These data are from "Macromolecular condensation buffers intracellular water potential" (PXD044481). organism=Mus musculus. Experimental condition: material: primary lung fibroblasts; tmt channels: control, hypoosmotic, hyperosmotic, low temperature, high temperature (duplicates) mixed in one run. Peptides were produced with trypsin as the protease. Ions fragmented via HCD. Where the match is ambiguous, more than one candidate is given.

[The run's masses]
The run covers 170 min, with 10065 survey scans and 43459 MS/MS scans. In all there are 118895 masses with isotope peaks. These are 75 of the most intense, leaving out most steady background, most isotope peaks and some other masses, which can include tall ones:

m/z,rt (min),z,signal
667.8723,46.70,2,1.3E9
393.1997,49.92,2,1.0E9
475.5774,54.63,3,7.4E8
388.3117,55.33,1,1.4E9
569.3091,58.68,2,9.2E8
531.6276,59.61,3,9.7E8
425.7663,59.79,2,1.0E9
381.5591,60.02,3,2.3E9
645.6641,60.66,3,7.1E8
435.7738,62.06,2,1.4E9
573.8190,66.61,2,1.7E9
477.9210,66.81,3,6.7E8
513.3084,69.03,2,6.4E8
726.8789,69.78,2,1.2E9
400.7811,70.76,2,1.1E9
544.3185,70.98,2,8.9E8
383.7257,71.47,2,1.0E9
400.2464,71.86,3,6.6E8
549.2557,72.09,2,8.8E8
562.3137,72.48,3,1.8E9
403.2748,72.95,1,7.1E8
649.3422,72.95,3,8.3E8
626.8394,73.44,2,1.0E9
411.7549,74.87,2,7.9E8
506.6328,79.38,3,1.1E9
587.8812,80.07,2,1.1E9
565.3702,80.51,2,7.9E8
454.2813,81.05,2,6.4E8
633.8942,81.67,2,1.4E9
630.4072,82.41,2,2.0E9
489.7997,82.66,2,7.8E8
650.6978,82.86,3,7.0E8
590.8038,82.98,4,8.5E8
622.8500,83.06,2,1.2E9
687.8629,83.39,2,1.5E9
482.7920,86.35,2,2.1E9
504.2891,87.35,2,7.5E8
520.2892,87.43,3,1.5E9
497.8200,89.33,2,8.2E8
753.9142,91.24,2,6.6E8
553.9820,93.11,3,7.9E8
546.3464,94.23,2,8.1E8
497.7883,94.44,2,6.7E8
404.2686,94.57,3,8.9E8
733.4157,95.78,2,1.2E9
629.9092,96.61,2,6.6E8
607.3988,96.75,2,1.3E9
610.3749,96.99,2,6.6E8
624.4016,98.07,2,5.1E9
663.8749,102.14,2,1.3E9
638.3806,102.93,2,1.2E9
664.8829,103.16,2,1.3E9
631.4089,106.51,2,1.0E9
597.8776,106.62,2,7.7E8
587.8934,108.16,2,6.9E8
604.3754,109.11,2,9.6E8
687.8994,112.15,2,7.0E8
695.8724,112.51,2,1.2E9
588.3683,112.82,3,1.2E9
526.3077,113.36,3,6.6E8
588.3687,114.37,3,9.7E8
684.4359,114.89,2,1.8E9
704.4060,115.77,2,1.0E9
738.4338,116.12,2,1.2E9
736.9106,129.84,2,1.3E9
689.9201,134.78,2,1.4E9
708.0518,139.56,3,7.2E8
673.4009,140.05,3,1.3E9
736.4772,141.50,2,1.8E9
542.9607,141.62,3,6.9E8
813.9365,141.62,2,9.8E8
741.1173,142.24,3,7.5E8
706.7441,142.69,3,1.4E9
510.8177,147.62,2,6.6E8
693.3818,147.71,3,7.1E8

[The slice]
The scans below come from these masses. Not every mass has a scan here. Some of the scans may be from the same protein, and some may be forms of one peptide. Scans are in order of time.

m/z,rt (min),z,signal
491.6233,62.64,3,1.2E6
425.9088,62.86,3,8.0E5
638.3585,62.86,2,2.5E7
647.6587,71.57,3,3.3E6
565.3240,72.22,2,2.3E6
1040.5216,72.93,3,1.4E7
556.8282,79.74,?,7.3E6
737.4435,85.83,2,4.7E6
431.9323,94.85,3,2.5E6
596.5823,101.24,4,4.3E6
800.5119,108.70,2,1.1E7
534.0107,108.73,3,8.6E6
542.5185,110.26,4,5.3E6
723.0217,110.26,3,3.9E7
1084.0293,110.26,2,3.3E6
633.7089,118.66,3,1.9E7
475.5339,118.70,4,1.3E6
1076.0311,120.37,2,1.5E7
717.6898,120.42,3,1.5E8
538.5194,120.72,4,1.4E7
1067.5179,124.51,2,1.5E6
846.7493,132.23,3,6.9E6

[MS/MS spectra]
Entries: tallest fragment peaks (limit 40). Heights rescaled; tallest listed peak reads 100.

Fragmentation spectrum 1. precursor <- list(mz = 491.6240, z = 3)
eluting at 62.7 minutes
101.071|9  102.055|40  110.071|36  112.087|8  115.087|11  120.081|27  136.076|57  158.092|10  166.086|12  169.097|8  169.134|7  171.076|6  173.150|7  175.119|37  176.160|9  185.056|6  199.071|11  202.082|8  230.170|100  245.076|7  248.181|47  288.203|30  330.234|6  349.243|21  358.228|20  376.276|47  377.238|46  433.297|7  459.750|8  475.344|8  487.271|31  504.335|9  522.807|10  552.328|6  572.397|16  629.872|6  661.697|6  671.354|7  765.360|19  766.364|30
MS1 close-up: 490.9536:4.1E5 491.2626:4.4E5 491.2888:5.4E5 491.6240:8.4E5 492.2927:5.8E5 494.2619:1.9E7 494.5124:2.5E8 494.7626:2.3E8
Top hit: no reliable match

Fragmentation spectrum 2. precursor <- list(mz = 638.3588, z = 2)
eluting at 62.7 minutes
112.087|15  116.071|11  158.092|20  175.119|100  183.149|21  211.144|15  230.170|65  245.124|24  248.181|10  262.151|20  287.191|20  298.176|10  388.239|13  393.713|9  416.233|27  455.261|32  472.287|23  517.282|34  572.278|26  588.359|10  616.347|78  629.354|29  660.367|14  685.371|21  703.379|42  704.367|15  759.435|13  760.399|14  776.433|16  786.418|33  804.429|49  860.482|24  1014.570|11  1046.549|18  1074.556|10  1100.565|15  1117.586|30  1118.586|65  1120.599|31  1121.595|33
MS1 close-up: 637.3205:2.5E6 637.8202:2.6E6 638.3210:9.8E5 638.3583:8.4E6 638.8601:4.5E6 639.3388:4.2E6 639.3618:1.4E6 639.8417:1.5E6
Top hit: [TMT6plex]-GETVSTPLSR
Confidence: very high
Protein: Unconventional myosin-VIIa (Myo7a, P97479)
Fragment matches:
112.087 immonium R-NH3
158.092 y1-NH3
175.119 y1
183.149 internal-PL-CO
211.144 internal-PL
230.170 intact tag
245.124 y2-NH3
262.151 y2
287.191 b1
298.176 internal-PLS
388.239 a2
416.233 b2
455.261 y4-NH3
472.287 y4
517.282 b3
588.359 a4
616.347 b4
629.354 p-H2O++
660.367 y6
685.371 b5-H2O
703.379 b5
759.435 y7
776.433 a6
786.418 b6-H2O
804.429 b6
860.482 y8
1014.570 b8

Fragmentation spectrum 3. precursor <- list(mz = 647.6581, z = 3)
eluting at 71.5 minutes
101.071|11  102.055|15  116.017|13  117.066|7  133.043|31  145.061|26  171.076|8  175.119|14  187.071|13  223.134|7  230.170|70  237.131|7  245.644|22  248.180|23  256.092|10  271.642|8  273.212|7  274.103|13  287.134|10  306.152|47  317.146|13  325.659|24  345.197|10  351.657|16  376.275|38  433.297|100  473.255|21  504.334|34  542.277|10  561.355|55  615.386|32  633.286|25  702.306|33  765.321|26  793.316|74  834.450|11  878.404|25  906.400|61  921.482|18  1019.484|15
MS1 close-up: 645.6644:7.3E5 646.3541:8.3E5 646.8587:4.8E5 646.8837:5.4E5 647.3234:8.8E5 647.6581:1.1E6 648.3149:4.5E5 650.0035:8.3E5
Top hit: [TMT6plex]-DQC[Carbamidomethyl]C[Carbamidomethyl]IISGESGAGK[TMT6plex] picked at isotope +1
Confidence: very high
Protein: Unconventional myosin-VIIa (Myo7a, P97479) (or a close relative)
Fragment matches:
101.071 immonium Q
102.055 immonium E
117.066 internal-SG-CO
133.043 immonium C(cam)
145.061 internal-SG
187.071 internal-GE
230.170 intact tag
256.092 internal-SGE-H2O
274.103 internal-SGE
345.197 b1
376.275 y1
433.297 y2
473.255 b2
504.334 y3
561.355 y4
633.286 b3
765.321 a4
793.316 b4
834.450 y7
878.404 a5
906.400 b5
921.482 y8
1019.484 b6

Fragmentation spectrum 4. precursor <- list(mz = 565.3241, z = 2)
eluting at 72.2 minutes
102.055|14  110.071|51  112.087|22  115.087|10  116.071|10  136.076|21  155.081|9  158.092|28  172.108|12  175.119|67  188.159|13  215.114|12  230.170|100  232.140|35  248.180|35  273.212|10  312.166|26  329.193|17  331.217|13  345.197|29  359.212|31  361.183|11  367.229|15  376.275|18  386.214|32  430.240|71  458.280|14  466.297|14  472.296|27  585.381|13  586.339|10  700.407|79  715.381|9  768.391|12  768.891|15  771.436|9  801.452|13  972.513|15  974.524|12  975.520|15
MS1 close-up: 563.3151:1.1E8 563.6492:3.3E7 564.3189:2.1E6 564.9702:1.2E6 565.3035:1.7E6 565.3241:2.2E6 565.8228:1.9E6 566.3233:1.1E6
Top hit: [TMT6plex]-ELLDTPGR
Confidence: very high
Protein: Bifunctional phosphoribosylaminoimidazole carboxylase/phosphoribosylaminoimidazole succinocarboxamide synthetase (Paics, Q9DCL9)
Fragment matches:
102.055 immonium E
112.087 immonium R-NH3
155.081 internal-PG
158.092 y1-NH3
175.119 y1
215.114 y2-NH3
230.170 intact tag
232.140 y2
312.166 y3-NH3
329.193 y3
331.217 a1
359.212 b1
430.240 y4
472.296 b2
585.381 b3
700.407 b4
771.436 y7
801.452 b5

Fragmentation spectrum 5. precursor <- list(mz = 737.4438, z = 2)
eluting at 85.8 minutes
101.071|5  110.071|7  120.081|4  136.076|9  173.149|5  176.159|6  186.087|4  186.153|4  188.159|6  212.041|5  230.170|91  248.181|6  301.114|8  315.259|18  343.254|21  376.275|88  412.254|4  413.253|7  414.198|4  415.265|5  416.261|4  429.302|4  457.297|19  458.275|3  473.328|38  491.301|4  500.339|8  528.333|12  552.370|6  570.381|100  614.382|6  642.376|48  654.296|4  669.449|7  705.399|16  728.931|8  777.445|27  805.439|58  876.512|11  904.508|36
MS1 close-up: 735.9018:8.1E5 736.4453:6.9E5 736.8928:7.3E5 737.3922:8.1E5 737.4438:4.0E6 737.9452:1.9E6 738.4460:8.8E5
Top hit: [TMT6plex]-LNANYVPPK[TMT6plex]
Confidence: very high
Protein: Unconventional myosin-VIIa (Myo7a, P97479)
Fragment matches:
136.076 immonium Y
186.087 internal-NA
230.170 intact tag
315.259 a1
343.254 b1
376.275 y1
429.302 a2
457.297 b2
473.328 y2
500.339 a3
528.333 b3
552.370 y3-H2O
570.381 y3
614.382 a4
642.376 b4
669.449 y4
728.931 p-NH3++
777.445 a5
805.439 b5
876.512 a6
904.508 b6

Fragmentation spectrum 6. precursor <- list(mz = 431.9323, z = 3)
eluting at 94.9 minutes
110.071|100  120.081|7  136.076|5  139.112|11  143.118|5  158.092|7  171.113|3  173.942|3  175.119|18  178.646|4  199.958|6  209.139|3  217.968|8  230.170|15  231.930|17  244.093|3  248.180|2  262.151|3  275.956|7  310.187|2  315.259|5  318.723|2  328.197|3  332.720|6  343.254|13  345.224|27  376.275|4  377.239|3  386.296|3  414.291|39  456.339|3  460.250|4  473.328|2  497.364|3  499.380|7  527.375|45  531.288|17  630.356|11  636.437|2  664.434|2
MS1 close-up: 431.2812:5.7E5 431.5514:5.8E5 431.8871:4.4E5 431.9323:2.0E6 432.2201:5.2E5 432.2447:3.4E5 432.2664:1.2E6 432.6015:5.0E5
Top hit: [TMT6plex]-IALHVADGLR
Confidence: very high
Protein: Leucine-rich repeat serine/threonine-protein kinase 2 (Lrrk2, Q5S006)
Fragment matches:
110.071 immonium H
143.118 internal-VA-CO
158.092 y1-NH3
171.113 internal-VA
175.119 y1
230.170 intact tag
244.093 internal-ADG
315.259 a1
328.197 y3-NH3
332.720 b4++
343.254 b1
345.224 y3
386.296 a2
414.291 b2
460.250 y4
499.380 a3
527.375 b3
531.288 y5
630.356 y6
636.437 a4
664.434 b4

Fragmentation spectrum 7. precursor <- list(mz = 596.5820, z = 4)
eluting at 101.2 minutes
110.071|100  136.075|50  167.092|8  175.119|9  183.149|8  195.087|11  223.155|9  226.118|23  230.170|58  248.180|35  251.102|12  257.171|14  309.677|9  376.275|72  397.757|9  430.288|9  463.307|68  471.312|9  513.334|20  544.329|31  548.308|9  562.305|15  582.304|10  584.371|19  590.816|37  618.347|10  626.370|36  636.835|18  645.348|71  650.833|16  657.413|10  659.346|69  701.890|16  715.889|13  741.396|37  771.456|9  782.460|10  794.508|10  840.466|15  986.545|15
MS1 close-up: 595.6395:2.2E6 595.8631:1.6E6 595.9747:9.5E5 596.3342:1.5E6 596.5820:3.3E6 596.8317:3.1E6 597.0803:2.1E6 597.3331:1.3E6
Top hit: [TMT6plex]-SLNLNTNHGHILVDYSK[TMT6plex]
Confidence: very high
Protein: Glucose-6-phosphate isomerase (Gpi, P06745)
Fragment matches:
110.071 immonium H
136.075 immonium Y
167.092 internal-HG-CO
195.087 internal-HG
223.155 y2-H2O++
230.170 intact tag
251.102 internal-YS
376.275 y1
430.288 b2
463.307 y2
544.329 b3
548.308 b13+++
562.305 b8++
582.304 b9-NH3++
590.816 b9++
626.370 y3
650.833 b10-NH3++
657.413 b4
659.346 b10++
715.889 b11++
741.396 y4
771.456 b5
840.466 y5
986.545 b7

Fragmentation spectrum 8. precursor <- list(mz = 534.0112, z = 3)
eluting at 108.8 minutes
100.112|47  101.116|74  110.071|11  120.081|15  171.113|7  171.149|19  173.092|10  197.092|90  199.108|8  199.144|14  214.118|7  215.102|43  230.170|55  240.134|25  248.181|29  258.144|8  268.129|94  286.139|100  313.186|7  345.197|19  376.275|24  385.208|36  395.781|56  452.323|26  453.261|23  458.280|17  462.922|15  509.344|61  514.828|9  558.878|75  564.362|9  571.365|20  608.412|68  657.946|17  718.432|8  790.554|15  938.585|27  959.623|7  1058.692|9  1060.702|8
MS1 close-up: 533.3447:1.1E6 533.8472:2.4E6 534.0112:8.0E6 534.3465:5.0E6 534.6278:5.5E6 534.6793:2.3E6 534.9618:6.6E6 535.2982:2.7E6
Top hit: [Acetyl]-ATAVVVNIGK[TMT6plex]K[TMT6plex]
Confidence: very high
Protein: Bifunctional phosphoribosylaminoimidazole carboxylase/phosphoribosylaminoimidazole succinocarboxamide synthetase (Paics, Q9DCL9)
Fragment matches:
171.113 internal-AV
171.149 internal-VV-CO
173.092 internal-TA
197.092 b2-H2O
199.144 internal-VV
214.118 internal-VN
215.102 b2
230.170 intact tag
258.144 a3
268.129 b3-H2O
286.139 b3
313.186 internal-VVN
376.275 y1
385.208 b4
395.781 y3++
452.323 y4++
509.344 y5++
558.878 y6++
608.412 y7++
657.946 y8++
790.554 y3

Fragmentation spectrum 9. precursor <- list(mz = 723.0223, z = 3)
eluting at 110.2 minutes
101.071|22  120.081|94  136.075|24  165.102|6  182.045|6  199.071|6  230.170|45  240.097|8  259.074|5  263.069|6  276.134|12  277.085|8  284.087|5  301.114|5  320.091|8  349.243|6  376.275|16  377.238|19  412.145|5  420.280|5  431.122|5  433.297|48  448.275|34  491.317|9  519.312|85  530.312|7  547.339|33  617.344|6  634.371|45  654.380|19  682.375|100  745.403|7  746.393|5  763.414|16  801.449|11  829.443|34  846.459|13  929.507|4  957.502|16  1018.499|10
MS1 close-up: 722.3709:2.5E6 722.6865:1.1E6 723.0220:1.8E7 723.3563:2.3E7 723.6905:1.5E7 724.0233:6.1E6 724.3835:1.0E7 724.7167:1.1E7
Top hit: [TMT6plex]-FAAYFQQGDM[Oxidation]ESNGK[TMT6plex]
Confidence: very high
Protein: Glucose-6-phosphate isomerase (Gpi, P06745)
Fragment matches:
101.071 immonium Q
120.081 immonium F
136.075 immonium Y
230.170 intact tag
259.074 internal-M[Oxidation]E-H2O
263.069 internal-DM[Oxidation]
276.134 internal-FQ
277.085 internal-M[Oxidation]E
301.114 internal-QGD
320.091 internal-GDM[Oxidation]
349.243 a1
376.275 y1
377.238 b1
420.280 a2
433.297 y2
448.275 b2
491.317 a3
519.312 b3
530.312 y3-NH3
547.339 y3
617.344 y4-NH3
634.371 y4
654.380 a4
682.375 b4
745.403 y5-H2O
746.393 y5-NH3
763.414 y5
801.449 a5
829.443 b5
929.507 a6
957.502 b6
1018.499 y8-CH4SO

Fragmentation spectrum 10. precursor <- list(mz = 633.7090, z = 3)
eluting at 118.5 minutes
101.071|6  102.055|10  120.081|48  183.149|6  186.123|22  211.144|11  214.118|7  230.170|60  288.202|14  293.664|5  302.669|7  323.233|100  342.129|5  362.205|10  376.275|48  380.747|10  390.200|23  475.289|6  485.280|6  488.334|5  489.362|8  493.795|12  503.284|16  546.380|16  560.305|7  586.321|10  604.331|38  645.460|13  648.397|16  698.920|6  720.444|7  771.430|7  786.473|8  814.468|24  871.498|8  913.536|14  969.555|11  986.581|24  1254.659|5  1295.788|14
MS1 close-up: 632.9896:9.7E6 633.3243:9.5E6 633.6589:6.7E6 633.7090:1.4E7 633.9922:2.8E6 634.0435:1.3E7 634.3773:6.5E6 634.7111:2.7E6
Top hit: [TMT6plex]-C[Carbamidomethyl]LTPLVPEDLRK[TMT6plex]
Confidence: very high
Protein: Double-strand-break repair protein rad21 homolog (Rad21, Q61550)
Fragment matches:
102.055 immonium E
183.149 internal-PL-CO
211.144 internal-PL
230.170 intact tag
323.233 y3++
342.129 internal-PED
362.205 a1
376.275 y1
380.747 y4++
390.200 b1
475.289 a2
493.795 y6++
503.284 b2
586.321 b3-H2O
604.331 b3
645.460 y3
648.397 y9++
698.920 y10++
786.473 a5
814.468 b5
913.536 b6
969.555 y6-NH3
986.581 y6
1254.659 b9
1295.788 y9

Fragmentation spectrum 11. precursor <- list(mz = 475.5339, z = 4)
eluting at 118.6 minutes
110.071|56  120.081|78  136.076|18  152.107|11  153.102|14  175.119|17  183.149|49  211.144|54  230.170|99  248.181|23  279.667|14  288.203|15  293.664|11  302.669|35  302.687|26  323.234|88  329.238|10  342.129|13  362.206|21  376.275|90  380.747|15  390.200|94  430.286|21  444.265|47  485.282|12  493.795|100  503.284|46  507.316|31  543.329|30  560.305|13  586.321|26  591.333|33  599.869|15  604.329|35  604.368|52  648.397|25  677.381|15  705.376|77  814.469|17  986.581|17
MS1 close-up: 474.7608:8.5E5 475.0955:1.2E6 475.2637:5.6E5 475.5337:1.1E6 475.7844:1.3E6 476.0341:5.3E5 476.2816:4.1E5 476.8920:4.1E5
The same neutral mass as scan 10, at another charge and at about the same time. Shared peaks include that scan's b3, b5, y1, y3++, y4++, y6, y6++ and y9++.
Top hit: [TMT6plex]-C[Carbamidomethyl]LTPLVPEDLRK[TMT6plex]
Confidence: very high
Protein: Double-strand-break repair protein rad21 homolog (Rad21, Q61550)
Fragment matches:
183.149 internal-PL-CO
211.144 internal-PL
230.170 intact tag
323.234 y3++
342.129 internal-PED
362.206 a1
376.275 y1
380.747 y4++
390.200 b1
493.795 y6++
503.284 b2
543.329 y7++
586.321 b3-H2O
599.869 y8++
604.329 b3
648.397 y9++
814.469 b5
986.581 y6

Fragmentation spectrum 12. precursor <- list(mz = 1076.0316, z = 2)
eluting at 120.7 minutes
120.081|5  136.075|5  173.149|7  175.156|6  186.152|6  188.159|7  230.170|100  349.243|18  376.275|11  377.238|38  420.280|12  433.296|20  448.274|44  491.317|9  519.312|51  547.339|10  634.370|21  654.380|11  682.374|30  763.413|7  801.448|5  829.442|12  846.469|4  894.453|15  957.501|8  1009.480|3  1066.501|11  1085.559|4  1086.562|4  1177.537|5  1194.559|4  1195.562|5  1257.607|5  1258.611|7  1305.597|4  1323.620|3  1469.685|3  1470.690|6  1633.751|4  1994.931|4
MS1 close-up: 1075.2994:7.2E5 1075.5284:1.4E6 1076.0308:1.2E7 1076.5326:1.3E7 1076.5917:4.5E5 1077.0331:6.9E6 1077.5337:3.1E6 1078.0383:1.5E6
Relative to scan 9, this peptide measures about 16.00 Da lighter. The peaks in common include that scan's b4, b5, b6, y1, y2, y3, y4 and y5.
Top hit: [TMT6plex]-FAAYFQQGDMESNGK[TMT6plex]
Confidence: very high
Protein: Glucose-6-phosphate isomerase (Gpi, P06745)
Fragment matches:
120.081 immonium F
136.075 immonium Y
230.170 intact tag
349.243 a1
376.275 y1
377.238 b1
420.280 a2
433.296 y2
448.274 b2
491.317 a3
519.312 b3
547.339 y3
634.370 y4
654.380 a4
682.374 b4
763.413 y5
801.448 a5
829.442 b5
894.453 y6
957.501 b6
1009.480 y7
1066.501 y8
1085.559 b7
1086.562 b7 isotope
1177.537 y9-NH3
1194.559 y9
1195.562 y9 isotope
1257.607 b9
1305.597 y10-NH3
1469.685 y11
1470.690 y11 isotope

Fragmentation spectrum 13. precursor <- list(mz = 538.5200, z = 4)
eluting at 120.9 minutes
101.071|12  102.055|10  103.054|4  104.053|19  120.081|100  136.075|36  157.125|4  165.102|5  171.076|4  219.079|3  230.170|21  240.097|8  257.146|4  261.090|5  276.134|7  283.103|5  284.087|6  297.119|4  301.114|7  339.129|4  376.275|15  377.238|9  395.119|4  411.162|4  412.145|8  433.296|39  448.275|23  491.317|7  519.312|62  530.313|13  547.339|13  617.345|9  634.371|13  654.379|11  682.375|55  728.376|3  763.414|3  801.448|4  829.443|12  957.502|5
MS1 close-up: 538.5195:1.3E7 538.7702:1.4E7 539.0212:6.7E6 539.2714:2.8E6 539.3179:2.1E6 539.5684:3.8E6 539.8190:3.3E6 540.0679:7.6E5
Same neutral mass as scan 12, in a different charge state and at about the same time. Recurring here: scan 12's b4, b5, b6, y1, y2, y3, y4 and y5.
Top hit: [TMT6plex]-FAAYFQQGDMESNGK[TMT6plex]
Confidence: very high
Protein: Glucose-6-phosphate isomerase (Gpi, P06745)
Fragment matches:
101.071 immonium Q
102.055 immonium E
104.053 immonium M
120.081 immonium F
136.075 immonium Y
230.170 intact tag
261.090 internal-ME
276.134 internal-FQ
301.114 internal-QGD
376.275 y1
377.238 b1
433.296 y2
448.275 b2
491.317 a3
519.312 b3
530.313 y3-NH3
547.339 y3
617.345 y4-NH3
634.371 y4
654.379 a4
682.375 b4
763.414 y5
801.448 a5
829.443 b5
957.502 b6

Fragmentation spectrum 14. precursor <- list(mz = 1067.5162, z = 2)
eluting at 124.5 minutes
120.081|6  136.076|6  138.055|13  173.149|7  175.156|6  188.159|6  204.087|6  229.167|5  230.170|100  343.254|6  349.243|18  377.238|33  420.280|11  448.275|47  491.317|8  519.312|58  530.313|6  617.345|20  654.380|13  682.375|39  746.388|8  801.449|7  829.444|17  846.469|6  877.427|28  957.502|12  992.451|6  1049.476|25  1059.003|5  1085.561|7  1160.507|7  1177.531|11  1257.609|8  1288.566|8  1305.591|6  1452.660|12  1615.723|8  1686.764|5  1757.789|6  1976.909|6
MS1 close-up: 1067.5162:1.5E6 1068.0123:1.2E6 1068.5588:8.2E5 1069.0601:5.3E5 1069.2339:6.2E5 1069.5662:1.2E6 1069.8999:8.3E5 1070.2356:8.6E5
Relative to scan 12, the neutral mass is about 17.03 Da lighter. Recurring here: that scan's b1, b2, b3, b4, b5, b6, b7 and b9. Moved by the same mass: scan 12's y3 to 530.313, y4 to 617.345, y5 to 746.388, y6 to 877.427, y7 to 992.451.
Top hit: [TMT6plex]-FAAYFQQGDMESN[Ammonia-loss]GK[TMT6plex]
Confidence: moderate
Protein: Glucose-6-phosphate isomerase (Gpi, P06745), if the peptide is right
Fragment matches:
120.081 immonium F
136.076 immonium Y
230.170 intact tag
349.243 a1
377.238 b1
420.280 a2
448.275 b2
491.317 a3
519.312 b3
530.313 y3
617.345 y4
654.380 a4
682.375 b4
746.388 y5
801.449 a5
829.444 b5
877.427 y6
957.502 b6
992.451 y7
1049.476 y8
1059.003 p-NH3++
1085.561 b7
1160.507 y9-NH3
1177.531 y9
1257.609 b9
1288.566 y10-NH3
1305.591 y10
1452.660 y11
1615.723 y12
1686.764 y13
1757.789 y14

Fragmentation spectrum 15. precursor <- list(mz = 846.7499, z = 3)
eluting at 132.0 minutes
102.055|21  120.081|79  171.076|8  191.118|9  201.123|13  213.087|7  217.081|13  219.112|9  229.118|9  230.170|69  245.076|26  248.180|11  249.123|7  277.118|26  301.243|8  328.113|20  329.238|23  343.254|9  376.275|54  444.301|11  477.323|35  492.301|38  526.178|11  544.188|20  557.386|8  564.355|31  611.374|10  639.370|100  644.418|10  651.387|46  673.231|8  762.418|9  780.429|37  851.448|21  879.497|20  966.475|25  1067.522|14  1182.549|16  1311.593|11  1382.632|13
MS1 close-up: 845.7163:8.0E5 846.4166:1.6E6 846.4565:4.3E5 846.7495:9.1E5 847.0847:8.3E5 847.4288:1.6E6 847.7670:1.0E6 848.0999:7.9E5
Top hit: [TMT6plex]-VYFPDDTDEAFEVESSTK[TMT6plex] picked at isotope +1
Confidence: very high
Protein: Unconventional myosin-VIIa (Myo7a, P97479)
Fragment matches:
102.055 immonium E
120.081 immonium F
191.118 internal-AF-CO
201.123 internal-EV-CO
213.087 internal-PD
217.081 internal-DT
219.112 internal-AF
229.118 internal-EV
230.170 intact tag
245.076 internal-DE
249.123 internal-FE-CO
277.118 internal-FE
301.243 a1
328.113 internal-PDD
329.238 b1
376.275 y1
477.323 y2
492.301 b2
544.188 internal-PDDTD
564.355 y3
611.374 a3
639.370 b3
651.387 y4
673.231 internal-PDDTDE
762.418 y5-H2O
780.429 y5
851.448 b5
879.497 y6
966.475 b6
1067.522 b7
1182.549 b8
1311.593 b9
1382.632 b10

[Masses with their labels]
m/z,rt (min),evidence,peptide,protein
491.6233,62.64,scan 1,unlabelled,-
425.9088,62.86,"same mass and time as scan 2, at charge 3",[TMT6plex]-GETVSTPLSR,Myo7a
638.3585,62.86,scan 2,[TMT6plex]-GETVSTPLSR,Myo7a
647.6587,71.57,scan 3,[TMT6plex]-DQC[Carbamidomethyl]C[Carbamidomethyl]IISGESGAGK[TMT6plex] picked at isotope +1,Myo7a (or a close relative)
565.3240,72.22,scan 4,[TMT6plex]-ELLDTPGR,Paics
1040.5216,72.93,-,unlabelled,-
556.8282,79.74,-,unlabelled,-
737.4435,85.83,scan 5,[TMT6plex]-LNANYVPPK[TMT6plex],Myo7a
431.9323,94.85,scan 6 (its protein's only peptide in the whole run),[TMT6plex]-IALHVADGLR,Lrrk2 (rests on one peptide)
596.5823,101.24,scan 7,[TMT6plex]-SLNLNTNHGHILVDYSK[TMT6plex],Gpi
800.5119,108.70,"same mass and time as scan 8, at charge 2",[Acetyl]-ATAVVVNIGK[TMT6plex]K[TMT6plex],Paics
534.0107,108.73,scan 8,[Acetyl]-ATAVVVNIGK[TMT6plex]K[TMT6plex],Paics
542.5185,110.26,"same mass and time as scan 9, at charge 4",[TMT6plex]-FAAYFQQGDM[Oxidation]ESNGK[TMT6plex],Gpi
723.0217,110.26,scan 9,[TMT6plex]-FAAYFQQGDM[Oxidation]ESNGK[TMT6plex],Gpi
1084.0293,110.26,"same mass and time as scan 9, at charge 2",[TMT6plex]-FAAYFQQGDM[Oxidation]ESNGK[TMT6plex],Gpi
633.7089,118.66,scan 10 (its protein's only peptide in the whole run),[TMT6plex]-C[Carbamidomethyl]LTPLVPEDLRK[TMT6plex],Rad21 (rests on one peptide)
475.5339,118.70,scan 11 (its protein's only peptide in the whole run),[TMT6plex]-C[Carbamidomethyl]LTPLVPEDLRK[TMT6plex],Rad21 (rests on one peptide)
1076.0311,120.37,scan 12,[TMT6plex]-FAAYFQQGDMESNGK[TMT6plex],Gpi
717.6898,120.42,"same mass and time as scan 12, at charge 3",[TMT6plex]-FAAYFQQGDMESNGK[TMT6plex],Gpi
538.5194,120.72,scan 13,[TMT6plex]-FAAYFQQGDMESNGK[TMT6plex],Gpi
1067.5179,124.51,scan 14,[TMT6plex]-FAAYFQQGDMESN[Ammonia-loss]GK[TMT6plex] (uncertain),"Gpi, if the peptide is right"
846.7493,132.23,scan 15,[TMT6plex]-VYFPDDTDEAFEVESSTK[TMT6plex] picked at isotope +1,Myo7a

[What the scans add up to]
- Scans 2, 3, 5 and 15: 4 peptides of Unconventional myosin-VIIa (Myo7a, P97479). These scans cover residues 151-164, 379-388, 534-542 and 1906-1923 of its 2215 residues. 1 of the peptides could also come from a close relative.
- Scans 4 and 8: 2 peptides of Bifunctional phosphoribosylaminoimidazole carboxylase/phosphoribosylaminoimidazole succinocarboxamide synthetase (Paics, Q9DCL9). These scans cover residues 2-12 and 23-30 of its 425 residues.
- Scans 7, 9, 12 and 13: 2 peptides of Glucose-6-phosphate isomerase (Gpi, P06745). These scans cover residues 41-57 and 348-362 of its 558 residues. Scan 14 may belong here too.